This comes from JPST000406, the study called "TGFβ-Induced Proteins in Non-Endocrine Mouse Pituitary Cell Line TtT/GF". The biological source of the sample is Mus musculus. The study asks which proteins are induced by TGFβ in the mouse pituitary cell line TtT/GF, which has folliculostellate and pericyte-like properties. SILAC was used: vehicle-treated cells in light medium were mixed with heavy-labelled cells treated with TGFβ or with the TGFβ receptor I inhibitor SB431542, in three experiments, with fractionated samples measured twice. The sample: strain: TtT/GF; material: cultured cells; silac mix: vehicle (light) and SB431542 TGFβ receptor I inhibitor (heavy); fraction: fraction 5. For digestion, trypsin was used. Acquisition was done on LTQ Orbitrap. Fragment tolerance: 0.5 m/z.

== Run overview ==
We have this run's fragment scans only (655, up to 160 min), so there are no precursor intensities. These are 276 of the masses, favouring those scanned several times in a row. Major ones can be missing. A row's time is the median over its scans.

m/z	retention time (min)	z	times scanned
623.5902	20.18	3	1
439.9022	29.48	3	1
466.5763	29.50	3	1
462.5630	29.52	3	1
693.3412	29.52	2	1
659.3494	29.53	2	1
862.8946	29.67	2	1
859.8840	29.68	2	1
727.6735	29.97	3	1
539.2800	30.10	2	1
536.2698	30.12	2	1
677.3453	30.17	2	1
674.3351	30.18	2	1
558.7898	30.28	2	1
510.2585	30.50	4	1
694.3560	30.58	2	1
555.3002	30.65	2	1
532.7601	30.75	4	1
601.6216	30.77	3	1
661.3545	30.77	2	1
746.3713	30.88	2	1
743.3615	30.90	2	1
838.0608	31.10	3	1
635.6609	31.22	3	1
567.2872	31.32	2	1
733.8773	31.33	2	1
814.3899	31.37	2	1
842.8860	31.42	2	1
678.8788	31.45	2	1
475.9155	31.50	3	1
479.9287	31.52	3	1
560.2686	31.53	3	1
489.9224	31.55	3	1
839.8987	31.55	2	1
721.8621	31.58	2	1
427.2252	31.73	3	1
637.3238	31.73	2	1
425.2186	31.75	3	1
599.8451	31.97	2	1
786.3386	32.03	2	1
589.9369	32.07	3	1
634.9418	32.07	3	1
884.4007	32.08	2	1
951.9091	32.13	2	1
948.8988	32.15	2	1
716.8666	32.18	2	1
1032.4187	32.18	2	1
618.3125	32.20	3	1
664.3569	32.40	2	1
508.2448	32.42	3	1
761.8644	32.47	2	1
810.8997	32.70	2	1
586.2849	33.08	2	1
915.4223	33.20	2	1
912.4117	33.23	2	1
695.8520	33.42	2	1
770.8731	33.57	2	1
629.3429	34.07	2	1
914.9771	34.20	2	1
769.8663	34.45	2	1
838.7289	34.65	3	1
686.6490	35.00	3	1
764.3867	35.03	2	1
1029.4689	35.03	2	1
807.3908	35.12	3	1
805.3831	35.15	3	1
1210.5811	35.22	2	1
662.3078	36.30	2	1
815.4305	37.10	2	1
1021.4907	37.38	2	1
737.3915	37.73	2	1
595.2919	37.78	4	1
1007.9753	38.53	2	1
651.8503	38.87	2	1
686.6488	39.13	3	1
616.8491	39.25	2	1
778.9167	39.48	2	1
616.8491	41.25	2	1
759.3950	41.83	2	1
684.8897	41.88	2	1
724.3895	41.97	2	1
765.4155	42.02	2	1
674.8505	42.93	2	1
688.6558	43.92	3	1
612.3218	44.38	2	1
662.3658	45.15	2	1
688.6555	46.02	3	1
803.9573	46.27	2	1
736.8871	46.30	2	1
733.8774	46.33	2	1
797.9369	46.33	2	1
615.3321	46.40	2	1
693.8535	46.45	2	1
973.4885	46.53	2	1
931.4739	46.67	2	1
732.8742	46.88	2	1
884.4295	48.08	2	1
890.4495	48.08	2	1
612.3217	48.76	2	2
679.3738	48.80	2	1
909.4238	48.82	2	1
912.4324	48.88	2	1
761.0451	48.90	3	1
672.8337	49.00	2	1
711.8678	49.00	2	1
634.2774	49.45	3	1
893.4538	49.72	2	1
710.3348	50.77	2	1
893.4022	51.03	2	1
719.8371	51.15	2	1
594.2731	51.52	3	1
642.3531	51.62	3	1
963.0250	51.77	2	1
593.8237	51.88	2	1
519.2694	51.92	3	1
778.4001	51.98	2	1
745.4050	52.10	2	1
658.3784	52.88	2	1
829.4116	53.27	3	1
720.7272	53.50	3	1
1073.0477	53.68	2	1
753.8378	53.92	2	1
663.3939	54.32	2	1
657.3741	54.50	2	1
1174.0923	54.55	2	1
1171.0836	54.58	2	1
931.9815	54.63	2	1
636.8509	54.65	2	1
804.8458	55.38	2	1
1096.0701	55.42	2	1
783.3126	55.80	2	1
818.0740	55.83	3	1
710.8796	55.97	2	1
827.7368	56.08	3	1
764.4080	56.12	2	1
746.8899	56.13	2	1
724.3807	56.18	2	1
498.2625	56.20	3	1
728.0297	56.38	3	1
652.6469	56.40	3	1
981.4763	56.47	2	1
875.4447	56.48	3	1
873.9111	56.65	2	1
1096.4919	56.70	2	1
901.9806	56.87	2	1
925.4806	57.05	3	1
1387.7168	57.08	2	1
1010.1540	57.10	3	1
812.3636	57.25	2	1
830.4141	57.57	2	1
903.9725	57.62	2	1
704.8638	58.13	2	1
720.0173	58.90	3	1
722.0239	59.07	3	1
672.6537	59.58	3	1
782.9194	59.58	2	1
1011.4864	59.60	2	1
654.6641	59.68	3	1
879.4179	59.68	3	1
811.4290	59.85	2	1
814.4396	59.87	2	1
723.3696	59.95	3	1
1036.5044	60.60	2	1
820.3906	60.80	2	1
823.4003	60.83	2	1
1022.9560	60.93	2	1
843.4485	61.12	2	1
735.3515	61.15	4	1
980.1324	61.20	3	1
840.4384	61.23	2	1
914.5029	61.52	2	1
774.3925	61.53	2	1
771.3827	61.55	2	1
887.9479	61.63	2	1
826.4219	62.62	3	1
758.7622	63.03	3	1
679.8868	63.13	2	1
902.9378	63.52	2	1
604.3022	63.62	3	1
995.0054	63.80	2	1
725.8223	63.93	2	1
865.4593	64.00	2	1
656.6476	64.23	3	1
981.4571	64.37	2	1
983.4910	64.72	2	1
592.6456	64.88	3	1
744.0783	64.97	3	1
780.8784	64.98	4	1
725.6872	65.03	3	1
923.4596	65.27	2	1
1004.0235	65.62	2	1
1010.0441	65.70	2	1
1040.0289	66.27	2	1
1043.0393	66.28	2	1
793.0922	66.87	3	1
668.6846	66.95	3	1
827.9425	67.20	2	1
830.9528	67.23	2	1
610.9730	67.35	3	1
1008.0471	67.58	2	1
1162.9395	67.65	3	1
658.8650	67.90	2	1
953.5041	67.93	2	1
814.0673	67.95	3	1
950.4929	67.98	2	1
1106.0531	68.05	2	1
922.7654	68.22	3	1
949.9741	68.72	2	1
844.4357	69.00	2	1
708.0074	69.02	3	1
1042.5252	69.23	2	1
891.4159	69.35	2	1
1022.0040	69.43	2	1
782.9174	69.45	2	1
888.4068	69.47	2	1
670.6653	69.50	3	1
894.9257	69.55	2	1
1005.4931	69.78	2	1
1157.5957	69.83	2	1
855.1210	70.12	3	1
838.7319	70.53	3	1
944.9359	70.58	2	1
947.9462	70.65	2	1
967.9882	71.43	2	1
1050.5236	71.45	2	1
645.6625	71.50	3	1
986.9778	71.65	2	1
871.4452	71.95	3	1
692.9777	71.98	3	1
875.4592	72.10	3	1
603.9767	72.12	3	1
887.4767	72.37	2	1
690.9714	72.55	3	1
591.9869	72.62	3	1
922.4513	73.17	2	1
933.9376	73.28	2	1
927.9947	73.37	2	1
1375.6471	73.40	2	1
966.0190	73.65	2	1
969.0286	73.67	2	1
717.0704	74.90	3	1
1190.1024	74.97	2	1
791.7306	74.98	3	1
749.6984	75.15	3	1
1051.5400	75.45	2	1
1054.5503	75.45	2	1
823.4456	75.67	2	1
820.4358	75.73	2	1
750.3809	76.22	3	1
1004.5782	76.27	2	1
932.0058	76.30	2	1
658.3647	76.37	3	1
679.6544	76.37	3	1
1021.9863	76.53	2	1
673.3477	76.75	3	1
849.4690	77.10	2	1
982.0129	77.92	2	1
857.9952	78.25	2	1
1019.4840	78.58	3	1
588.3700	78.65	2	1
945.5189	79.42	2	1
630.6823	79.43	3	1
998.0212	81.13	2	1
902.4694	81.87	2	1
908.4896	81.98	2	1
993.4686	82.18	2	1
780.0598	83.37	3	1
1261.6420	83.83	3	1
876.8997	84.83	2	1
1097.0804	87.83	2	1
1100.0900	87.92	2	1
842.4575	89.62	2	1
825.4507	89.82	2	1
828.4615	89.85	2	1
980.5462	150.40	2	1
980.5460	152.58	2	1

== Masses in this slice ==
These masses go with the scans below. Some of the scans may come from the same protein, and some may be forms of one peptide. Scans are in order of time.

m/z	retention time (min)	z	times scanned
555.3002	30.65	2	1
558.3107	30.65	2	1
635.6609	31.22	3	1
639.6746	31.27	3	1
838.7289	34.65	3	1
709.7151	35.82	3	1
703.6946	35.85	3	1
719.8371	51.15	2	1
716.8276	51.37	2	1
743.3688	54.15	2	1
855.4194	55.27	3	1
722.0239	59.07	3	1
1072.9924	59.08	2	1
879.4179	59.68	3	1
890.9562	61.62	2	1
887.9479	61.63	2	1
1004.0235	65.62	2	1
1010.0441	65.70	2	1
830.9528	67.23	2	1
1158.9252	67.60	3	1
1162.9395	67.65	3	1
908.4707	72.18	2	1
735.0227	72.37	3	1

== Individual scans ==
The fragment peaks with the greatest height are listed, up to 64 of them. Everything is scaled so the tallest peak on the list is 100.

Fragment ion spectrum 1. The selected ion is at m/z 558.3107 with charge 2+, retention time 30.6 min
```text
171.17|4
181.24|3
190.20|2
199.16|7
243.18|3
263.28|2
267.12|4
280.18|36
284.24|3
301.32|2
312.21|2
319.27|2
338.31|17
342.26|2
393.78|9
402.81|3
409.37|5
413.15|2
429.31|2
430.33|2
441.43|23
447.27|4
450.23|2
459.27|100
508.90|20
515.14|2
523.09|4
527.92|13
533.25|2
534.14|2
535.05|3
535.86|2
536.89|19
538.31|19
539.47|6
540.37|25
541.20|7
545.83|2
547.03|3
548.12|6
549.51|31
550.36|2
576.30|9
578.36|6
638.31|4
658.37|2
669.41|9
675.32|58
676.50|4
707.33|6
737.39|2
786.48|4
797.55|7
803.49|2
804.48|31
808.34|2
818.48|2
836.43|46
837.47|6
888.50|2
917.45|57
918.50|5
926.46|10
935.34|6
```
ID: VVLEHEEVR[+6.0201]
Match confidence: 99%
From: Coatomer subunit gamma-1 (Copg1, Q9QZE5)
Annotated peaks: 171.17 is a(2); 199.16 is b(2); 280.18 is y(2); 284.24 is a(3); 312.21 is b(3); 338.31 is y(5)²⁺; 393.78 is y(6)-H2O²⁺; 402.81 is y(6)²⁺; 409.37 is y(3); 441.43 is b(4); 459.27 is y(7)²⁺; 508.90 is y(8)²⁺; 538.31 is y(4); 539.47 is y(4) iso1; 549.51 is p-H2O²⁺; 578.36 is b(5); 675.32 is y(5); 676.50 is y(5) iso1; 707.33 is b(6); 786.48 is y(6)-H2O; 804.48 is y(6); 836.43 is b(7); 837.47 is b(7) iso1; 917.45 is y(7); 918.50 is y(7) iso1

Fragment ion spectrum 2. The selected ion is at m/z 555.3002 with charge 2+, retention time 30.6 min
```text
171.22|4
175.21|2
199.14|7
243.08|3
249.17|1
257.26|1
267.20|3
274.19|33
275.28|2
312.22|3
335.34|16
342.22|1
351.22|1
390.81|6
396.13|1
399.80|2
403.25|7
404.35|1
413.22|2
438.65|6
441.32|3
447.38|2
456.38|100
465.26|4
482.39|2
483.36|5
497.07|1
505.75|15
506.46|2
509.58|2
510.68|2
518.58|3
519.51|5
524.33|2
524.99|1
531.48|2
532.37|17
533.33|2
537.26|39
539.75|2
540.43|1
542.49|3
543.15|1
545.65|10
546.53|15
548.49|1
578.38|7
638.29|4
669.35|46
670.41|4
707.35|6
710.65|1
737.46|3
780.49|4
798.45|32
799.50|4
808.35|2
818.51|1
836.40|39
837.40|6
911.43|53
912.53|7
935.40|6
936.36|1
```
Against scan 1, this peptide measures about 6.02 Da lighter. Recurring here: scan 1's b(2), b(3), b(4), b(5), b(6) and b(7). Moved by the same mass, divided by the ion's charge: that scan's y(2) to 274.19, y(3) to 403.25, y(4) to 532.37, y(5) to 669.35, y(5)²⁺ to 335.34.
ID: VVLEHEEVR
Match confidence: 99%
From: Coatomer subunit gamma-1 (Copg1, Q9QZE5)
Annotated peaks: 171.22 is a(2); 175.21 is y(1); 199.14 is b(2); 274.19 is y(2); 312.22 is b(3); 335.34 is y(5)²⁺; 399.80 is y(6)²⁺; 403.25 is y(3); 404.35 is y(3) iso1; 441.32 is b(4); 456.38 is y(7)²⁺; 505.75 is y(8)²⁺; 532.37 is y(4); 533.33 is y(4) iso1; 546.53 is p-H2O²⁺; 578.38 is b(5); 669.35 is y(5); 670.41 is y(5) iso1; 707.35 is b(6); 798.45 is y(6); 799.50 is y(6) iso1; 836.40 is b(7); 837.40 is b(7) iso1; 911.43 is y(7); 912.53 is y(7) iso1; 935.40 is b(8); 936.36 is b(8) iso1

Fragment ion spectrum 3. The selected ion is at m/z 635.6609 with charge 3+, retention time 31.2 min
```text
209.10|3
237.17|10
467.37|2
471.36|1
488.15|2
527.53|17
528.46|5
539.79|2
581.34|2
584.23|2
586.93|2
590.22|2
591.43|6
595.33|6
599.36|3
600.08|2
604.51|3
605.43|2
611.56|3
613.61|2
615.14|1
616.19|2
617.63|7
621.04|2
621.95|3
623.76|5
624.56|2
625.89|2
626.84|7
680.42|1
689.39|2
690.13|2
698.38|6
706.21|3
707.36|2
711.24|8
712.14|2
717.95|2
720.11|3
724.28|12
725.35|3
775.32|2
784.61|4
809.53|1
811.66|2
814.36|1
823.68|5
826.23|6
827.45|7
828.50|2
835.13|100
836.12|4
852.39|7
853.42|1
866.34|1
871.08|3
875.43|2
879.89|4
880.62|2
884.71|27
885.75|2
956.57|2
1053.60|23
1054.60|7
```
ID: HVTEQEKPEEGLGPNIK
Match confidence: 99%
From: Dolichyl-diphosphooligosaccharide--protein glycosyltransferase subunit STT3B (Stt3b, Q3TDQ1)
Annotated peaks: 209.10 is a(2); 237.17 is b(2); 527.53 is y(10)²⁺; 539.79 is b(9)²⁺; 591.43 is y(11)²⁺; 595.33 is b(5); 604.51 is b(10)²⁺; 689.39 is b(12)²⁺; 698.38 is y(7); 717.95 is b(13)²⁺; 720.11 is y(13)²⁺; 724.28 is b(6); 725.35 is b(6) iso1; 784.61 is y(14)²⁺; 827.45 is y(8); 828.50 is y(8) iso1; 835.13 is y(15)²⁺; 852.39 is b(7); 853.42 is b(7) iso1; 879.89 is b(16)²⁺; 884.71 is y(16)²⁺; 1053.60 is y(10); 1054.60 is y(10) iso1

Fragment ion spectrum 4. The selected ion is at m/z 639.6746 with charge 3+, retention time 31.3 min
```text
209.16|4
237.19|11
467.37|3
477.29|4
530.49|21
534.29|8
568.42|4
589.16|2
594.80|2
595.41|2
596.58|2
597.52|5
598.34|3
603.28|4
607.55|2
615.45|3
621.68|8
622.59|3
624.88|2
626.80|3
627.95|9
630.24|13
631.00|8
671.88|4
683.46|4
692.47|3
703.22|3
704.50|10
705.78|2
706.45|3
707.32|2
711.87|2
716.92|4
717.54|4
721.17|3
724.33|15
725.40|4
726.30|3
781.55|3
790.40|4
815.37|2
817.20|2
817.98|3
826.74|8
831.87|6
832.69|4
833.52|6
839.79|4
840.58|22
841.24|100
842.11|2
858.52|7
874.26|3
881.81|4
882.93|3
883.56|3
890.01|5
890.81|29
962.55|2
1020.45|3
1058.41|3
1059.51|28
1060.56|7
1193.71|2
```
Compared with scan 3, this peptide measures about 12.04 Da heavier. Shared peaks include that scan's b(2), b(5) and b(6). Moved by the same mass, divided by the ion's charge: that scan's y(11)²⁺ to 597.52, y(15)²⁺ to 841.24, y(16)²⁺ to 890.81.
ID: HVTEQEK[+6.0201]PEEGLGPNIK[+6.0201]
Match confidence: 99%
From: Dolichyl-diphosphooligosaccharide--protein glycosyltransferase subunit STT3B (Stt3b, Q3TDQ1)
Annotated peaks: 209.16 is a(2); 237.19 is b(2); 467.37 is b(4); 477.29 is y(4); 530.49 is y(10)²⁺; 534.29 is y(5); 595.41 is b(5); 597.52 is y(11)²⁺; 692.47 is b(12)²⁺; 704.50 is y(7); 724.33 is b(6); 725.40 is b(6) iso1; 833.52 is y(8); 841.24 is y(15)²⁺; 858.52 is b(7); 890.81 is y(16)²⁺; 962.55 is y(9); 1059.51 is y(10); 1060.56 is y(10) iso1; 1193.71 is y(11)

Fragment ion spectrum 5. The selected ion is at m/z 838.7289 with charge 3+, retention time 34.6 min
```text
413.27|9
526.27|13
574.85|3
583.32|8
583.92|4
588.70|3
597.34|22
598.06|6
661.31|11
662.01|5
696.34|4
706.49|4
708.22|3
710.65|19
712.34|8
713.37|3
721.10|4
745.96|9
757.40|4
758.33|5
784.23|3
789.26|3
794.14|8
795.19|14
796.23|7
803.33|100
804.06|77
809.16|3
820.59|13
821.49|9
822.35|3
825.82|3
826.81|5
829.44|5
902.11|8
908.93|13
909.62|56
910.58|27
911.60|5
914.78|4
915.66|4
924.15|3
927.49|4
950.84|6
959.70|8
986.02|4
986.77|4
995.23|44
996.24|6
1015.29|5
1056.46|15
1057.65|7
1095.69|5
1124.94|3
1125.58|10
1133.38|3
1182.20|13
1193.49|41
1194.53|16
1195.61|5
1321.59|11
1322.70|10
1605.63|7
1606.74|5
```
ID: YC[+57.0215]R[+6.0201]PESQEHPEADPGSAAPYLK[+6.0201]
Match confidence: 99%
From: Signal transducer and activator of transcription 3 (Stat3, P42227)
Annotated peaks: 526.27 is y(4); 583.32 is b(4); 597.34 is y(5); 661.31 is y(13)²⁺; 710.65 is b(11)²⁺; 712.34 is b(5); 713.37 is b(5) iso1; 745.96 is b(12)²⁺; 794.14 is y(15)²⁺ or b(13)-H2O²⁺; 803.33 is b(13)²⁺; 902.11 is y(17)²⁺; 909.62 is y(9); 910.58 is y(9) iso1; 927.49 is b(7); 986.02 is b(18)-H2O²⁺; 995.23 is b(18)²⁺; 1056.46 is b(8); 1057.65 is b(8) iso1; 1095.69 is y(11); 1124.94 is b(20)²⁺; 1193.49 is b(9); 1194.53 is b(9) iso1; 1321.59 is y(13); 1322.70 is y(13) iso1; 1605.63 is b(13); 1606.74 is b(13) iso1

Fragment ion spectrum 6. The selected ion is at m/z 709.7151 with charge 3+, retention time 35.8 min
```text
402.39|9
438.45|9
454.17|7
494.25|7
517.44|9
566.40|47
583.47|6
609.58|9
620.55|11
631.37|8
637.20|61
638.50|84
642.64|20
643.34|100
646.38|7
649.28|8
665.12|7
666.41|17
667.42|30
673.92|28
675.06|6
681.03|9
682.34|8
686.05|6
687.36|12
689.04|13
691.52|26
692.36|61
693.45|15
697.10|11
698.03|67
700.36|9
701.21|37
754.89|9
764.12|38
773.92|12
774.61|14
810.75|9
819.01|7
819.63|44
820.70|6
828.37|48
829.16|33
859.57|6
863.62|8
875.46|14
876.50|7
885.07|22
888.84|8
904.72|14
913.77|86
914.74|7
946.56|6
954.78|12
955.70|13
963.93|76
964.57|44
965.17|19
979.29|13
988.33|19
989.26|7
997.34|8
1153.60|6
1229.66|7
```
ID: SLTGIEYK[+6.0201]PVSATGAEDK[+6.0201]DK[+6.0201]
Match confidence: 99%
From: Bifunctional glutamate/proline--tRNA ligase (Eprs1, Q8CGC7)
Annotated peaks: 402.39 is y(3); 438.45 is y(8)²⁺; 454.17 is b(5)-H2O; 517.44 is y(4) or y(10)²⁺; 609.58 is y(17)³⁺; 643.34 is y(18)³⁺; 646.38 is y(5); 681.03 is y(19)³⁺; 682.34 is y(13)²⁺; 697.10 is b(14)-H2O²⁺; 700.36 is y(6)-NH3; 764.12 is y(14)²⁺; 774.61 is y(7); 828.37 is y(15)²⁺; 863.62 is b(17)²⁺; 875.46 is y(8); 876.50 is y(8) iso1; 885.07 is y(16)²⁺; 904.72 is y(17)-H2O²⁺; 913.77 is y(17)²⁺; 946.56 is y(9); 963.93 is y(18)²⁺; 979.29 is b(19)-H2O²⁺; 988.33 is b(19)²⁺; 1229.66 is y(12)

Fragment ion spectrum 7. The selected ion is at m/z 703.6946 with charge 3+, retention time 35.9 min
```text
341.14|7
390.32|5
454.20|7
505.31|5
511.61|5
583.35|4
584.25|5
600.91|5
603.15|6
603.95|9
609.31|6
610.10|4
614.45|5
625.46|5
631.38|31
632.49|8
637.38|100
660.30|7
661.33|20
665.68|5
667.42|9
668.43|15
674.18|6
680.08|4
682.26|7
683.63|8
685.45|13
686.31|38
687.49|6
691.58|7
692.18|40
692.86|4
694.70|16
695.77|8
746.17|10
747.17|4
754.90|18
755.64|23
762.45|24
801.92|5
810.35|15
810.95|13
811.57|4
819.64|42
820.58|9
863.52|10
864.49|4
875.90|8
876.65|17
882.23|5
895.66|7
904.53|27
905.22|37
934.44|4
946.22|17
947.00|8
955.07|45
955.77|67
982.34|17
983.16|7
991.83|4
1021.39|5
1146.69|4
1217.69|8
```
Against scan 6, the neutral mass is about 18.06 Da lighter. Shifted by that mass, divided by the ion's charge: that scan's y(14)²⁺ to 754.90, y(15)²⁺ to 819.64, y(16)²⁺ to 875.90, y(17)²⁺ to 904.53, y(18)²⁺ to 955.07.
ID: SLTGIEYKPVSATGAEDKDK
Match confidence: 99%
From: Bifunctional glutamate/proline--tRNA ligase (Eprs1, Q8CGC7)
Annotated peaks: 390.32 is y(3); 454.20 is b(5)-H2O; 505.31 is y(4); 583.35 is b(6)-H2O; 609.31 is y(12)²⁺; 637.38 is y(18)³⁺; 754.90 is y(14)²⁺; 762.45 is y(7); 810.35 is y(15)-H2O²⁺; 819.64 is y(15)²⁺; 863.52 is y(8); 864.49 is y(8) iso1; 875.90 is y(16)²⁺; 904.53 is y(17)²⁺; 934.44 is y(9); 946.22 is y(18)-H2O²⁺; 955.07 is y(18)²⁺; 982.34 is b(19)²⁺; 1021.39 is y(10); 1217.69 is y(12)

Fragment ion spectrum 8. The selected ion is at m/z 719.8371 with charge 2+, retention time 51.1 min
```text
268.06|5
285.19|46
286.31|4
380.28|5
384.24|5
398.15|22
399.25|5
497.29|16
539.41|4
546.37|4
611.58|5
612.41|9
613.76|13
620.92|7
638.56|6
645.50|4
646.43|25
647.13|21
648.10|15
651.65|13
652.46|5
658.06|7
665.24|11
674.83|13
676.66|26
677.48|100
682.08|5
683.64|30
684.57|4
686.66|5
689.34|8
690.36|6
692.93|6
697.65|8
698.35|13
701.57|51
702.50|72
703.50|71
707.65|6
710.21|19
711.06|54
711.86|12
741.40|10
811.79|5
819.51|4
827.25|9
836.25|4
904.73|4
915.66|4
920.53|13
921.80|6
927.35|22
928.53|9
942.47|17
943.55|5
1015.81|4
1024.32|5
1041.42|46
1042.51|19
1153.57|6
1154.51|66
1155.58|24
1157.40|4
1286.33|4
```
ID: FHINWEDNTEK[+6.0201]
Match confidence: 99%
From: Histone chaperone ASF1A (Asf1a, Q9CQE6)
Annotated peaks: 268.06 is b(2)-NH3; 285.19 is b(2); 380.28 is b(3)-H2O; 398.15 is b(3); 399.25 is b(3) iso1; 497.29 is y(4); 612.41 is y(5); 646.43 is y(10)²⁺; 698.35 is b(5); 711.06 is p-H2O²⁺; 741.40 is y(6); 827.25 is b(6); 927.35 is y(7); 928.53 is y(7) iso1; 942.47 is b(7); 943.55 is b(7) iso1; 1024.32 is y(8)-NH3; 1041.42 is y(8); 1042.51 is y(8) iso1; 1154.51 is y(9); 1155.58 is y(9) iso1; 1157.40 is b(9)

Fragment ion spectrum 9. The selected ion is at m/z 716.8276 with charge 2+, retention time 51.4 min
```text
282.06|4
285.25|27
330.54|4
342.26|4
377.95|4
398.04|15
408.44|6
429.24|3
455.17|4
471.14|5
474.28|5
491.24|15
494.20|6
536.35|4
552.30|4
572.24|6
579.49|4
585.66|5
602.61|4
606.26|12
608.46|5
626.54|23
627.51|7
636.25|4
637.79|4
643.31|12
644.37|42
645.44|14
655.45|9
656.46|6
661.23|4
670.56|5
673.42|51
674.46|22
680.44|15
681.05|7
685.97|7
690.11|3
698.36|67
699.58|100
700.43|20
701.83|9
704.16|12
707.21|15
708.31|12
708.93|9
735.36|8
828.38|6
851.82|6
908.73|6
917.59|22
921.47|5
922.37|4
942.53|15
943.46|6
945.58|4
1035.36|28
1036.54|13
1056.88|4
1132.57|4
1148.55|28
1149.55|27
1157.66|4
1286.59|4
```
Against scan 8, this peptide measures about 6.02 Da lighter. Shared peaks include scan 8's b(2), b(3), b(5), b(7) and b(9). Moved by the same mass: that scan's y(4) to 491.24, y(5) to 606.26, y(6) to 735.36, y(7) to 921.47, y(8) to 1035.36.
ID: FHINWEDNTEK
Match confidence: 99%
From: Histone chaperone ASF1A (Asf1a, Q9CQE6)
Annotated peaks: 285.25 is b(2); 398.04 is b(3); 474.28 is y(4)-NH3; 491.24 is y(4); 494.20 is b(4)-H2O; 606.26 is y(5); 643.31 is y(10)²⁺; 680.44 is b(5)-H2O; 698.36 is b(5); 735.36 is y(6); 921.47 is y(7); 942.53 is b(7); 943.46 is b(7) iso1; 1035.36 is y(8); 1036.54 is y(8) iso1; 1148.55 is y(9); 1157.66 is b(9); 1286.59 is b(10)

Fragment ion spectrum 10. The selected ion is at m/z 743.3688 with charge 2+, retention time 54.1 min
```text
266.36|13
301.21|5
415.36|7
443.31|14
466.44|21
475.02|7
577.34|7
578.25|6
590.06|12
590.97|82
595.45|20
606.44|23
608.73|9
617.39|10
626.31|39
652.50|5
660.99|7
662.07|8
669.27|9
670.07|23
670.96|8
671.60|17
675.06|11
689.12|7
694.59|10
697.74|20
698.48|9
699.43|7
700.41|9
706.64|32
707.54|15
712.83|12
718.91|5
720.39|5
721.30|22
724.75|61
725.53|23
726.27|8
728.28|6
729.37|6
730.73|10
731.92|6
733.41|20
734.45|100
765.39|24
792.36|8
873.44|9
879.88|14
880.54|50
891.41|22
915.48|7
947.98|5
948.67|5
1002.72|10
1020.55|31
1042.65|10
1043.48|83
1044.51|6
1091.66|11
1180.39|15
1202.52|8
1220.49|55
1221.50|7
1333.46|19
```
ID: FSAHYDAVEAELK[+6.0201]
Match confidence: 99%
From: Protein FAM50A (Fam50a, Q9WV03) (or a close relative)
Annotated peaks: 266.36 is y(2); 415.36 is a(4); 443.31 is b(4); 466.44 is y(4); 577.34 is y(5)-H2O; 590.97 is y(10)²⁺; 595.45 is y(5); 606.44 is b(5); 626.31 is y(11)²⁺; 660.99 is y(12)-H2O²⁺; 670.07 is y(12)²⁺; 694.59 is y(6); 721.30 is b(6); 734.45 is p-H2O²⁺; 765.39 is y(7); 792.36 is b(7); 873.44 is b(8)-H2O; 880.54 is y(8); 891.41 is b(8); 1020.55 is b(9); 1043.48 is y(9); 1044.51 is y(9) iso1; 1091.66 is b(10); 1180.39 is y(10); 1202.52 is b(11)-H2O; 1220.49 is b(11); 1221.50 is b(11) iso1; 1333.46 is b(12)

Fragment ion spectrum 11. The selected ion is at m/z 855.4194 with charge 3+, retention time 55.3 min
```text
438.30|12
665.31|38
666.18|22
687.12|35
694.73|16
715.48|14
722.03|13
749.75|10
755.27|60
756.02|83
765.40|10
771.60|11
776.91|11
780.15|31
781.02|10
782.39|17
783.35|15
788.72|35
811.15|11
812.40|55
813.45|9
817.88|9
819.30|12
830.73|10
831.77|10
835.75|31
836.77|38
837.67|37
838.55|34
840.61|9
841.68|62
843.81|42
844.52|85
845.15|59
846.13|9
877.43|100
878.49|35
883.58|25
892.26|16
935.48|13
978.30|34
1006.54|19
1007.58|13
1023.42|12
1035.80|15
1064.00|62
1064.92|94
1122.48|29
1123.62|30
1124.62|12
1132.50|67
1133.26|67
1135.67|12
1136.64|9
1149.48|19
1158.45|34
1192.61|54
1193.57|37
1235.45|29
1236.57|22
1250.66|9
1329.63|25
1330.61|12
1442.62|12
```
ID: NSVHGDGDQLVIHGEEPPFTNAPK[+6.0201]
Match confidence: 99%
From: Tissue factor (F3, P20352)
Annotated peaks: 438.30 is b(4); 665.31 is y(12)²⁺; 687.12 is b(13)²⁺; 715.48 is b(14)²⁺; 722.03 is y(13)²⁺; 771.60 is y(14)²⁺; 780.15 is b(15)²⁺ or y(7); 782.39 is b(8); 788.72 is y(22)³⁺; 844.52 is b(16)²⁺; 877.43 is y(8); 878.49 is y(8) iso1; 892.26 is y(16)²⁺ or b(9)-H2O; 978.30 is y(18)²⁺; 1006.54 is y(9); 1007.58 is y(9) iso1; 1023.42 is b(10); 1035.80 is y(19)²⁺; 1064.00 is y(20)²⁺; 1122.48 is b(11) or b(21)²⁺; 1132.50 is y(21)²⁺; 1135.67 is y(10); 1136.64 is y(10) iso1; 1158.45 is b(22)²⁺; 1192.61 is y(11); 1193.57 is y(11) iso1; 1235.45 is b(12); 1236.57 is b(12) iso1; 1329.63 is y(12); 1330.61 is y(12) iso1; 1442.62 is y(13)

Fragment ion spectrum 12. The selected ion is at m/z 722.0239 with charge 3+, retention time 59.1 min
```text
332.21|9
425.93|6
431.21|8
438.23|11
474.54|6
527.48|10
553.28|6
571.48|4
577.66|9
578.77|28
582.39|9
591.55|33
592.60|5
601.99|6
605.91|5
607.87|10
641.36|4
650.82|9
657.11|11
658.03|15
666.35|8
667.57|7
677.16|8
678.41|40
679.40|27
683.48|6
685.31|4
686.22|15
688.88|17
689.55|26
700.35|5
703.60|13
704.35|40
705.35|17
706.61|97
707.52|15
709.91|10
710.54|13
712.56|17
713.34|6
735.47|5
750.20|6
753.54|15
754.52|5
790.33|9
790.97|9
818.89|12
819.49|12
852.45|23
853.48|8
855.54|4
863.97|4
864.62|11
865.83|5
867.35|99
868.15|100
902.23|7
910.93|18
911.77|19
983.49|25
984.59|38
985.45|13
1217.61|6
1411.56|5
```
ID: VPFSPGPAPPPHMGELDQER[+6.0201]
Match confidence: 99%
From: GRB10-interacting GYF protein 2 (Gigyf2, Q6Y7W8)
Annotated peaks: 431.21 is b(4); 438.23 is y(3); 474.54 is b(10)²⁺; 527.48 is y(14)³⁺; 553.28 is y(4); 578.77 is y(16)³⁺; 582.39 is b(12)-H2O²⁺; 591.55 is b(12)²⁺; 607.87 is y(17)³⁺; 658.03 is y(11)²⁺; 666.35 is y(5); 685.31 is b(14)²⁺; 706.61 is y(12)²⁺; 735.47 is b(8)-H2O; 750.20 is b(15)²⁺; 753.54 is b(8); 754.52 is b(8) iso1; 790.33 is y(14)²⁺; 818.89 is y(15)²⁺; 852.45 is y(7); 853.48 is y(7) iso1; 863.97 is b(17)²⁺; 867.35 is y(16)²⁺; 910.93 is y(17)²⁺; 983.49 is y(8); 984.59 is y(18)²⁺; 1217.61 is y(10); 1411.56 is y(12)

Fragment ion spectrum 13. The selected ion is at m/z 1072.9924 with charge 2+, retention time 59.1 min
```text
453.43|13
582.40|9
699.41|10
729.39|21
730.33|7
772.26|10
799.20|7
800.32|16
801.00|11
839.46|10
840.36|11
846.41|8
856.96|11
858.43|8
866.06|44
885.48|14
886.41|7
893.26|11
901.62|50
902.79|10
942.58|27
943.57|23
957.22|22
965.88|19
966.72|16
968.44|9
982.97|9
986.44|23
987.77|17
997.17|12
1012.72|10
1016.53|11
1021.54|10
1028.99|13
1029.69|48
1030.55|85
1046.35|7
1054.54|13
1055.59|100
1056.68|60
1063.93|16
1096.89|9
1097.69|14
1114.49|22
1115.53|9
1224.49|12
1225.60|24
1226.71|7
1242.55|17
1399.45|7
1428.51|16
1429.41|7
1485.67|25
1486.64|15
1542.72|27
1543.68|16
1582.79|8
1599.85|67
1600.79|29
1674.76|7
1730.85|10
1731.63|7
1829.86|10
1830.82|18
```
ID: LTEAMGGGWQQEQFEHYK[+6.0201]
Match confidence: 99%
From: Switch-associated protein 70 (Swap70, Q6A028)
Annotated peaks: 582.40 is y(4); 699.41 is b(8)-H2O; 729.39 is y(5); 730.33 is y(5) iso1; 800.32 is y(13)²⁺; 839.46 is y(6)-H2O; 840.36 is y(6)-NH3; 856.96 is y(14)-H2O²⁺; 866.06 is y(14)²⁺; 901.62 is y(15)²⁺; 965.88 is y(16)²⁺; 968.44 is y(7)-H2O; 986.44 is y(7); 1016.53 is y(17)²⁺; 1063.93 is p-H2O²⁺; 1114.49 is y(8); 1115.53 is y(8) iso1; 1225.60 is y(9)-NH3; 1226.71 is y(9)-NH3 iso1; 1242.55 is y(9); 1399.45 is b(13)-NH3; 1428.51 is y(10); 1429.41 is y(10) iso1; 1485.67 is y(11); 1486.64 is y(11) iso1; 1542.72 is y(12); 1543.68 is y(12) iso1; 1582.79 is y(13)-NH3; 1599.85 is y(13); 1600.79 is y(13) iso1; 1674.76 is b(15)-H2O; 1730.85 is y(14); 1829.86 is b(16)

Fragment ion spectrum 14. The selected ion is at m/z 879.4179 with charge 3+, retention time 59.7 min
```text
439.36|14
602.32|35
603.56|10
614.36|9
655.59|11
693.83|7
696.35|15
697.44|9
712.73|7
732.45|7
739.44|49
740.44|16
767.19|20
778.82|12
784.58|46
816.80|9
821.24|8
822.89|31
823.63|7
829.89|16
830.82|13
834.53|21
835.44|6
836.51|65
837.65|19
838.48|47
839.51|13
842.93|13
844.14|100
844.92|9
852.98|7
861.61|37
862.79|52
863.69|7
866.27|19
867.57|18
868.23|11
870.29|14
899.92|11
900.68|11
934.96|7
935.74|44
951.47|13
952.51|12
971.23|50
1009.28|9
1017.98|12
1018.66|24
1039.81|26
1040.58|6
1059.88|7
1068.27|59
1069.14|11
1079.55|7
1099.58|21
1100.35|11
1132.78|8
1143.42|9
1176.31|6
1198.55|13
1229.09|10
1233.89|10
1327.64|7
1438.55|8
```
ID: GIDSEGHAANFVETEQIVHYSGNR[+6.0201]
Match confidence: 99%
From: Phosphatidylinositol-3-phosphatase SAC1 (Sacm1l, Q9EP69)
Annotated peaks: 439.36 is y(4); 602.32 is y(5); 655.59 is y(11)²⁺ or b(13)-H2O²⁺; 696.35 is b(7); 697.44 is b(7) iso1; 712.73 is y(19)³⁺; 739.44 is y(6); 740.44 is y(6) iso1; 784.58 is y(21)³⁺; 822.89 is y(22)³⁺; 838.48 is y(7) or b(9); 842.93 is y(14)²⁺; 899.92 is y(15)²⁺ or b(17)²⁺; 935.74 is y(16)²⁺; 951.47 is y(8); 971.23 is y(17)²⁺; 1009.28 is b(19)-H2O²⁺; 1017.98 is b(19)²⁺; 1039.81 is y(18)²⁺; 1068.27 is y(19)²⁺; 1079.55 is y(9); 1099.58 is b(11) or b(20)²⁺; 1132.78 is y(20)²⁺; 1143.42 is b(21)²⁺; 1176.31 is y(21)²⁺; 1198.55 is b(12); 1233.89 is y(22)²⁺; 1327.64 is b(13)

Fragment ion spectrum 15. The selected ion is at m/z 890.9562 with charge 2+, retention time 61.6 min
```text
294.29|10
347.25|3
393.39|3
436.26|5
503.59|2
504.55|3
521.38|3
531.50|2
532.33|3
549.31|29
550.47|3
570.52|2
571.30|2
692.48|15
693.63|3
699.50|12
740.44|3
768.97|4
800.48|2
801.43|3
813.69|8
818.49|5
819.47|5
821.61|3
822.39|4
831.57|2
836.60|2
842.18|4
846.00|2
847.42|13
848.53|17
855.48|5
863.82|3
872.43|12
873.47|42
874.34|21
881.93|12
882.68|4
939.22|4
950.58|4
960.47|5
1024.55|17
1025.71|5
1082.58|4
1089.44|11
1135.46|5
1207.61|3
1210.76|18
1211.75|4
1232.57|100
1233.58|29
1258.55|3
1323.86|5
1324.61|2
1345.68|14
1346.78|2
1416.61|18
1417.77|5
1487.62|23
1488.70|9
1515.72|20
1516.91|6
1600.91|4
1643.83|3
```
ID: HQVALPGQEEPWDIR[+6.0201]
Match confidence: 99%
From: Ubiquitin-related modifier 1 (Urm1, Q9D2P4)
Annotated peaks: 294.29 is y(2); 347.25 is b(3)-H2O; 436.26 is b(4); 521.38 is a(5); 532.33 is b(5)-NH3; 549.31 is b(5); 550.47 is b(5) iso1; 692.48 is y(5); 693.63 is y(5) iso1; 822.39 is y(14)²⁺; 831.57 is b(8); 881.93 is p-H2O²⁺; 950.58 is y(7); 960.47 is b(9); 1089.44 is b(10); 1135.46 is y(9); 1232.57 is y(10); 1233.58 is y(10) iso1; 1345.68 is y(11); 1346.78 is y(11) iso1; 1416.61 is y(12); 1417.77 is y(12) iso1; 1487.62 is b(13); 1488.70 is b(13) iso1; 1515.72 is y(13); 1516.91 is y(13) iso1; 1600.91 is b(14); 1643.83 is y(14)

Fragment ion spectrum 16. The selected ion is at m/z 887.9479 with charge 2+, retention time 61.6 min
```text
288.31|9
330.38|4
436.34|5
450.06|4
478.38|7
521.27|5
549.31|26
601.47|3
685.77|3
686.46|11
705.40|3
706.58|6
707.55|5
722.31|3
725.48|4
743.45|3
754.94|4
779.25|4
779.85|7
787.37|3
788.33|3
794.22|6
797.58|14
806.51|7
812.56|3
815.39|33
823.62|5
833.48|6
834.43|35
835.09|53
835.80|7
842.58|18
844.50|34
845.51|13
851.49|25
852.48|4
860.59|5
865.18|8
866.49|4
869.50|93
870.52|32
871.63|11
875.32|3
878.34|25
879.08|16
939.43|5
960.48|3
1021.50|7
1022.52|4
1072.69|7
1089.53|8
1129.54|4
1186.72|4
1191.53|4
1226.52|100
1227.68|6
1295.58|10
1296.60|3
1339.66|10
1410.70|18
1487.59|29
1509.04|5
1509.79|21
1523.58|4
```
Compared with scan 15, this peptide measures about 6.02 Da lighter. Shared peaks include that scan's b(4), b(5), b(9), b(10) and b(13). Shifted by that mass: that scan's y(2) to 288.31, y(5) to 686.46, y(9) to 1129.54, y(10) to 1226.52, y(11) to 1339.66.
ID: HQVALPGQEEPWDIR
Match confidence: 99%
From: Ubiquitin-related modifier 1 (Urm1, Q9D2P4)
Annotated peaks: 288.31 is y(2); 436.34 is b(4); 521.27 is a(5); 549.31 is b(5); 686.46 is y(5); 815.39 is y(6); 879.08 is p-H2O²⁺; 960.48 is b(9); 1089.53 is b(10); 1129.54 is y(9); 1186.72 is b(11); 1226.52 is y(10); 1227.68 is y(10) iso1; 1339.66 is y(11); 1410.70 is y(12); 1487.59 is b(13); 1509.79 is y(13)

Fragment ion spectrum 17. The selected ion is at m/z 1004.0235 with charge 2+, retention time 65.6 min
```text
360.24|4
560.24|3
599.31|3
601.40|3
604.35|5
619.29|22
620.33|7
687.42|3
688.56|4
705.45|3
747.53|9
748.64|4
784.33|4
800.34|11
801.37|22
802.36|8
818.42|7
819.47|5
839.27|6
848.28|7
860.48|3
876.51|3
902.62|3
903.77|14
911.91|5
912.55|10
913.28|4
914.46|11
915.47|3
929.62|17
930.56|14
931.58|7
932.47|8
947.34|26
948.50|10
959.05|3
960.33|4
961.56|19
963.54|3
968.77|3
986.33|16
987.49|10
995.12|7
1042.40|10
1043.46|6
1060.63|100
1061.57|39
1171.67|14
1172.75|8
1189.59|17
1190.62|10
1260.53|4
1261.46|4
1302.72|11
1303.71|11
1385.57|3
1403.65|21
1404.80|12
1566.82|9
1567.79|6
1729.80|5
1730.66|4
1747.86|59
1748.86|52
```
ID: ALQQYTLEPSEKPFDLK
Match confidence: 99%
From: Coatomer subunit gamma-1 (Copg1, Q9QZE5)
Annotated peaks: 601.40 is y(5)-H2O; 604.35 is b(5); 619.29 is y(5); 620.33 is y(5) iso1; 687.42 is b(6)-H2O; 705.45 is b(6); 747.53 is y(6); 748.64 is y(6) iso1; 800.34 is b(7)-H2O; 801.37 is b(7)-NH3; 802.36 is b(7)-NH3 iso1; 818.42 is b(7); 819.47 is b(7) iso1; 876.51 is y(7); 911.91 is y(15)²⁺; 947.34 is b(8); 948.50 is b(8) iso1; 963.54 is y(8); 995.12 is p-H2O²⁺; 1060.63 is y(9); 1061.57 is y(9) iso1; 1171.67 is y(10)-H2O; 1172.75 is y(10)-H2O iso1; 1189.59 is y(10); 1190.62 is y(10) iso1; 1260.53 is b(11); 1261.46 is b(11) iso1; 1302.72 is y(11); 1303.71 is y(11) iso1; 1403.65 is y(12); 1404.80 is y(12) iso1; 1566.82 is y(13); 1567.79 is y(13) iso1; 1729.80 is b(15)-H2O; 1730.66 is b(15)-H2O iso1; 1747.86 is b(15); 1748.86 is b(15) iso1

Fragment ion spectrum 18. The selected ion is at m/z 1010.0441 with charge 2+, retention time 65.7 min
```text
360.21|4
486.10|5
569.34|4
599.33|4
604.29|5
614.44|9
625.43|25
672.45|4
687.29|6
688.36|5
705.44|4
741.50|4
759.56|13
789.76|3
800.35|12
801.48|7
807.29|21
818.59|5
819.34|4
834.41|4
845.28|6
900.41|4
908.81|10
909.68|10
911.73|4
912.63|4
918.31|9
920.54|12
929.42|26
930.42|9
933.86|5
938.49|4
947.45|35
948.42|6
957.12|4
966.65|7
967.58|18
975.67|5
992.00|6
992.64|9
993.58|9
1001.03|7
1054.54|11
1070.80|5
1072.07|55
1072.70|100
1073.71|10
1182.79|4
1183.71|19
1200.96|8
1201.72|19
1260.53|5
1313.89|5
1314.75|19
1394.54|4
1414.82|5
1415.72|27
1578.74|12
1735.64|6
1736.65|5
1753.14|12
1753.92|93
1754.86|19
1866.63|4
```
Relative to scan 17, the neutral mass is about 12.04 Da heavier. Shared peaks include scan 17's b(5), b(6), b(7), b(8) and b(11). Moved by the same mass: that scan's y(6) to 759.56, y(8) to 975.67, y(9) to 1072.70, y(10) to 1201.72, y(11) to 1314.75.
ID: ALQQYTLEPSEK[+6.0201]PFDLK[+6.0201]
Match confidence: 99%
From: Coatomer subunit gamma-1 (Copg1, Q9QZE5)
Annotated peaks: 604.29 is b(5); 625.43 is y(5); 687.29 is b(6)-H2O; 705.44 is b(6); 741.50 is y(6)-H2O; 759.56 is y(6); 800.35 is b(7)-H2O; 818.59 is b(7); 918.31 is y(15)²⁺; 929.42 is b(8)-H2O; 930.42 is b(8)-H2O iso1; 947.45 is b(8); 948.42 is b(8) iso1; 975.67 is y(8); 1001.03 is p-H2O²⁺; 1054.54 is y(9)-H2O; 1072.70 is y(9); 1073.71 is y(9) iso1; 1183.71 is y(10)-H2O; 1201.72 is y(10); 1260.53 is b(11); 1314.75 is y(11); 1415.72 is y(12); 1578.74 is y(13); 1753.92 is b(15); 1754.86 is b(15) iso1

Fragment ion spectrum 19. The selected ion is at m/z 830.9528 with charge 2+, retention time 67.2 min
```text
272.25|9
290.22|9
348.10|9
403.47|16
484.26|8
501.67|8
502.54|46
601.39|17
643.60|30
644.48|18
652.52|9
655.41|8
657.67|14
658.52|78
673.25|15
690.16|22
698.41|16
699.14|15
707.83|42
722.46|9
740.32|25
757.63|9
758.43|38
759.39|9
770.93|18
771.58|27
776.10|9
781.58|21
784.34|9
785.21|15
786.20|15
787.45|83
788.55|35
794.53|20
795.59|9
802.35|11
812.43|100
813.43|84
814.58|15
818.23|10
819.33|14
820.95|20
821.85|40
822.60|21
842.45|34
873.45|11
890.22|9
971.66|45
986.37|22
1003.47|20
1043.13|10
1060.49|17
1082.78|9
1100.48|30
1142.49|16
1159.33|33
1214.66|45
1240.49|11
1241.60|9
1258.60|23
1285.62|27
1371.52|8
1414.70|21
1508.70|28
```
ID: VFEANEEALGVVLHK[+6.0201]
Match confidence: 99%
From: Mitochondrial import inner membrane translocase subunit TIM44 (Timm44, O35857)
Annotated peaks: 290.22 is y(2); 348.10 is a(3); 403.47 is y(3); 484.26 is y(4)-H2O; 502.54 is y(4); 601.39 is y(5); 643.60 is y(12)²⁺; 658.52 is y(6); 673.25 is b(6)-NH3; 690.16 is b(6); 707.83 is y(13)²⁺; 771.58 is y(7); 781.58 is y(14)²⁺; 802.35 is b(7)-NH3; 819.33 is b(7); 821.85 is p-H2O²⁺; 842.45 is y(8); 873.45 is b(8)-NH3; 890.22 is b(8); 971.66 is y(9); 986.37 is b(9)-NH3; 1003.47 is b(9); 1060.49 is b(10); 1100.48 is y(10); 1142.49 is b(11)-NH3; 1159.33 is b(11); 1214.66 is y(11); 1240.49 is b(12)-H2O; 1241.60 is b(12)-H2O iso1; 1258.60 is b(12); 1285.62 is y(12); 1371.52 is b(13); 1414.70 is y(13); 1508.70 is b(14)

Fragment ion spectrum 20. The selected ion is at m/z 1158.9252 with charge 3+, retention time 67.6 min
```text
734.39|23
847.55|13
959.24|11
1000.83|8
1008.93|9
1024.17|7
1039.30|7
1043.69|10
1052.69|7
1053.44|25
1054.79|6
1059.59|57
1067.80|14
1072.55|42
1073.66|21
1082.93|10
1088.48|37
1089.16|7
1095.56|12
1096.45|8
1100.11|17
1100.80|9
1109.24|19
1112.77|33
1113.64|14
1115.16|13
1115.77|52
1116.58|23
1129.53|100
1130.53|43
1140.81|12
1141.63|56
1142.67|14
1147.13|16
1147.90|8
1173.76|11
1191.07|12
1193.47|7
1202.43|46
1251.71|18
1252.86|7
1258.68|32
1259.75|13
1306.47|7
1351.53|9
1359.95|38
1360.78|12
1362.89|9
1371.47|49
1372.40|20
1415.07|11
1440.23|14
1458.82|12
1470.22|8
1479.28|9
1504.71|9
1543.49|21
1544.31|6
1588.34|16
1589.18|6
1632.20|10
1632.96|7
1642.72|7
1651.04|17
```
ID: VLSPAEC[+57.0215]PQLRPPGAAVATTSLEGPQLSQESQR
Match confidence: 99%
From: KN motif and ankyrin repeat domain-containing protein 2 (Kank2, Q8BX02)
Annotated peaks: 734.39 is y(6); 847.55 is y(7); 1008.93 is b(20)²⁺; 1043.69 is b(21)-H2O²⁺; 1052.69 is b(21)²⁺; 1059.59 is y(30)³⁺; 1072.55 is y(9); 1073.66 is y(9) iso1; 1088.48 is y(31)³⁺; 1095.56 is b(10); 1096.45 is b(10) iso1; 1100.11 is b(22)-H2O²⁺; 1109.24 is b(22)²⁺; 1112.77 is y(22)²⁺; 1129.53 is y(10); 1130.53 is y(10) iso1; 1173.76 is b(23)²⁺; 1191.07 is y(23)²⁺; 1202.43 is b(24)²⁺; 1251.71 is b(11); 1252.86 is b(11) iso1; 1258.68 is y(11); 1259.75 is y(11) iso1; 1359.95 is y(26)²⁺; 1371.47 is b(27)²⁺; 1415.07 is b(28)²⁺; 1458.82 is y(13); 1504.71 is y(28)²⁺; 1543.49 is b(30)²⁺; 1588.34 is y(30)²⁺; 1632.20 is y(31)²⁺; 1651.04 is b(32)²⁺

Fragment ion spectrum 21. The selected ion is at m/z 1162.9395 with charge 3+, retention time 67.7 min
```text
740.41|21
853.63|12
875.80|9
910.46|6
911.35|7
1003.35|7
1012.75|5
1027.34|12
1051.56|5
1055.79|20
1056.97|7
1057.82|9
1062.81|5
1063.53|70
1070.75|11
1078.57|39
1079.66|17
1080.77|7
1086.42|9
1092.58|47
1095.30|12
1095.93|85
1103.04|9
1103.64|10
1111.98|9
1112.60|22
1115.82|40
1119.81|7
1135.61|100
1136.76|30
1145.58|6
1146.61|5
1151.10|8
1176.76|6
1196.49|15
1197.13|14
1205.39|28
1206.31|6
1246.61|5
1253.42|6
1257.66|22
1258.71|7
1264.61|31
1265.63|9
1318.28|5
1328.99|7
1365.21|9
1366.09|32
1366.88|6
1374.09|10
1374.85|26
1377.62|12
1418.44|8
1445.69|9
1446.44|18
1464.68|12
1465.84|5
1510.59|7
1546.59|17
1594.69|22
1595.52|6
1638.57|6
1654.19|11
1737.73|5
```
Relative to scan 20, this peptide measures about 12.04 Da heavier. Shared peaks include that scan's b(10). Shifted by that mass, divided by the ion's charge: scan 20's y(26)²⁺ to 1366.09, y(28)²⁺ to 1510.59, y(30)²⁺ to 1594.69, y(30)³⁺ to 1063.53, y(31)³⁺ to 1092.58.
ID: VLSPAEC[+57.0215]PQLR[+6.0201]PPGAAVATTSLEGPQLSQESQR[+6.0201]
Match confidence: 99%
From: KN motif and ankyrin repeat domain-containing protein 2 (Kank2, Q8BX02)
Annotated peaks: 740.41 is y(6); 853.63 is y(7); 875.80 is b(17)²⁺; 1055.79 is b(21)²⁺; 1063.53 is y(30)³⁺; 1078.57 is y(9); 1079.66 is y(9) iso1; 1092.58 is y(31)³⁺; 1095.30 is b(10); 1111.98 is b(22)²⁺; 1115.82 is y(22)²⁺; 1135.61 is y(10); 1136.76 is y(10) iso1; 1176.76 is b(23)²⁺; 1205.39 is b(24)²⁺; 1246.61 is y(11)-H2O; 1257.66 is b(11); 1258.71 is b(11) iso1; 1264.61 is y(11); 1265.63 is y(11) iso1; 1366.09 is y(26)²⁺; 1374.09 is b(27)²⁺; 1377.62 is y(12); 1445.69 is y(27)²⁺; 1464.68 is y(13); 1465.84 is y(13) iso1; 1510.59 is y(28)²⁺; 1546.59 is b(30)²⁺; 1594.69 is y(30)²⁺; 1654.19 is b(32)²⁺; 1737.73 is y(16)

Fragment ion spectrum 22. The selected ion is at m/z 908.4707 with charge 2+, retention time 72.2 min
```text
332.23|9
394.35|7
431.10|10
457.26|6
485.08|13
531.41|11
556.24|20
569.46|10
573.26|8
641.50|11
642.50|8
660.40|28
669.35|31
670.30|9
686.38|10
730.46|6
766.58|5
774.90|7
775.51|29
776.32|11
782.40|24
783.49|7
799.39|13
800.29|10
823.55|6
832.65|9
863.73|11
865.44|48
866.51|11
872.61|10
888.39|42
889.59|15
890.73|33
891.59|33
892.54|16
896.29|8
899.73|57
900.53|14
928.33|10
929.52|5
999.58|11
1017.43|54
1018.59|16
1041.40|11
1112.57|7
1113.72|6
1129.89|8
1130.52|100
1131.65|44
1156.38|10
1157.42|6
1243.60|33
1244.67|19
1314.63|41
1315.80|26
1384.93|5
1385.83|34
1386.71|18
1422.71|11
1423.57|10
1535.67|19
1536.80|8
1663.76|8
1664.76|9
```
ID: C[+57.0215]GNVAAILELDEHLQK[+6.0201]
Match confidence: 99%
From: Serine/threonine-protein phosphatase 4 catalytic subunit (Ppp4c, P97470)
Annotated peaks: 394.35 is y(3); 431.10 is b(4); 485.08 is b(5)-NH3; 531.41 is y(4); 556.24 is b(6)-NH3; 573.26 is b(6); 660.40 is y(5); 686.38 is b(7); 775.51 is y(6); 776.32 is y(6) iso1; 799.39 is b(8); 888.39 is y(7); 889.59 is y(7) iso1; 899.73 is p-H2O²⁺; 928.33 is b(9); 929.52 is b(9) iso1; 1017.43 is y(8); 1018.59 is y(8) iso1; 1041.40 is b(10); 1112.57 is y(9)-H2O; 1113.72 is y(9)-H2O iso1; 1130.52 is y(9); 1131.65 is y(9) iso1; 1156.38 is b(11); 1157.42 is b(11) iso1; 1243.60 is y(10); 1244.67 is y(10) iso1; 1314.63 is y(11); 1315.80 is y(11) iso1; 1385.83 is y(12); 1386.71 is y(12) iso1; 1422.71 is b(13); 1423.57 is b(13) iso1; 1535.67 is b(14); 1536.80 is b(14) iso1; 1663.76 is b(15); 1664.76 is b(15) iso1

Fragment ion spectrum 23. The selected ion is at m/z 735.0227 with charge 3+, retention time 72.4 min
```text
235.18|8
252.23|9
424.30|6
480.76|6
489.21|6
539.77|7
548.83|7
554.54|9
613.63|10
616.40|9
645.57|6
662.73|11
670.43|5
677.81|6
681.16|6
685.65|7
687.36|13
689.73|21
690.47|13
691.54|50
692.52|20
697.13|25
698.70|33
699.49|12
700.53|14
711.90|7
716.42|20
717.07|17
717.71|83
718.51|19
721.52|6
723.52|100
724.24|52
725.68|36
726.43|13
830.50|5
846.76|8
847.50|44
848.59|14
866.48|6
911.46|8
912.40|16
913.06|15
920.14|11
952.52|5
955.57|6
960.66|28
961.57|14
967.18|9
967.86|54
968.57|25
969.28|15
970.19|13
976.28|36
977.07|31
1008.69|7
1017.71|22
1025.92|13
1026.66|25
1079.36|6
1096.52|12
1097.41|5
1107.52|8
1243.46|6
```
ID: NHQEEDLTEFLC[+57.0215]ANHVLK[+6.0201]
Match confidence: 99%
From: Protein canopy homolog 3 (Cnpy3, Q9DAU1)
Annotated peaks: 235.18 is b(2)-NH3; 252.23 is b(2); 424.30 is y(7)²⁺; 548.83 is b(9)²⁺; 554.54 is y(9)²⁺; 616.40 is y(5); 687.36 is y(6); 697.13 is y(17)³⁺; 717.07 is y(12)-H2O²⁺; 725.68 is y(12)²⁺; 830.50 is y(7)-NH3; 847.50 is y(7); 848.59 is y(7) iso1; 866.48 is b(7); 912.40 is y(15)²⁺; 920.14 is b(15)²⁺; 960.66 is y(8); 961.57 is y(8) iso1; 976.28 is y(16)²⁺; 1025.92 is b(17)²⁺; 1096.52 is b(9); 1097.41 is b(9) iso1; 1107.52 is y(9); 1243.46 is b(10)

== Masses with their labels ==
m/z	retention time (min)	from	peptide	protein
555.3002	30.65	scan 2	VVLEHEEVR	Copg1
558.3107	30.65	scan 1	VVLEHEEVR[+6.0201]	Copg1
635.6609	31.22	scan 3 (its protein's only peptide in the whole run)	HVTEQEKPEEGLGPNIK	Stt3b (rests on one peptide)
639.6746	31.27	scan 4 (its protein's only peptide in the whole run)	HVTEQEK[+6.0201]PEEGLGPNIK[+6.0201]	Stt3b (rests on one peptide)
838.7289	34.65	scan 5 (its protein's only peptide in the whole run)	YC[+57.0215]R[+6.0201]PESQEHPEADPGSAAPYLK[+6.0201]	Stat3 (rests on one peptide)
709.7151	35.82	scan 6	SLTGIEYK[+6.0201]PVSATGAEDK[+6.0201]DK[+6.0201]	Eprs1
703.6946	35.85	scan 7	SLTGIEYKPVSATGAEDKDK	Eprs1
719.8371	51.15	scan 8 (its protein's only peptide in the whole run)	FHINWEDNTEK[+6.0201]	Asf1a (rests on one peptide)
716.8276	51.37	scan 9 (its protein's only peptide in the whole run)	FHINWEDNTEK	Asf1a (rests on one peptide)
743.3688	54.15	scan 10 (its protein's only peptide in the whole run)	FSAHYDAVEAELK[+6.0201]	Fam50a (or a close relative) (rests on one peptide)
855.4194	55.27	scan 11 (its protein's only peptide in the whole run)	NSVHGDGDQLVIHGEEPPFTNAPK[+6.0201]	F3 (rests on one peptide)
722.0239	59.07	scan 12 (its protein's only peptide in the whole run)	VPFSPGPAPPPHMGELDQER[+6.0201]	Gigyf2 (rests on one peptide)
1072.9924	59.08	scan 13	LTEAMGGGWQQEQFEHYK[+6.0201]	Swap70
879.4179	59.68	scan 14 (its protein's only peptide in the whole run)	GIDSEGHAANFVETEQIVHYSGNR[+6.0201]	Sacm1l (rests on one peptide)
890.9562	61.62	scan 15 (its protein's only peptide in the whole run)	HQVALPGQEEPWDIR[+6.0201]	Urm1 (rests on one peptide)
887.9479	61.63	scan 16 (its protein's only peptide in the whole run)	HQVALPGQEEPWDIR	Urm1 (rests on one peptide)
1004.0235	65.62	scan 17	ALQQYTLEPSEKPFDLK	Copg1
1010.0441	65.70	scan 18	ALQQYTLEPSEK[+6.0201]PFDLK[+6.0201]	Copg1
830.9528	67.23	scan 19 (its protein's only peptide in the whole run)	VFEANEEALGVVLHK[+6.0201]	Timm44 (rests on one peptide)
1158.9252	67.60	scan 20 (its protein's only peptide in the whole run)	VLSPAEC[+57.0215]PQLRPPGAAVATTSLEGPQLSQESQR	Kank2 (rests on one peptide)
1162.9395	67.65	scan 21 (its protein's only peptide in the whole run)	VLSPAEC[+57.0215]PQLR[+6.0201]PPGAAVATTSLEGPQLSQESQR[+6.0201]	Kank2 (rests on one peptide)
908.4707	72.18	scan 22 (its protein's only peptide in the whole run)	C[+57.0215]GNVAAILELDEHLQK[+6.0201]	Ppp4c (rests on one peptide)
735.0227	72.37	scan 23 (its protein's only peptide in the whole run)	NHQEEDLTEFLC[+57.0215]ANHVLK[+6.0201]	Cnpy3 (rests on one peptide)

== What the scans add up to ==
- Scans 1, 2, 17 and 18: 2 peptides of Coatomer subunit gamma-1 (Copg1, Q9QZE5). These scans cover residues 480-488 and 561-577 of its 874 residues.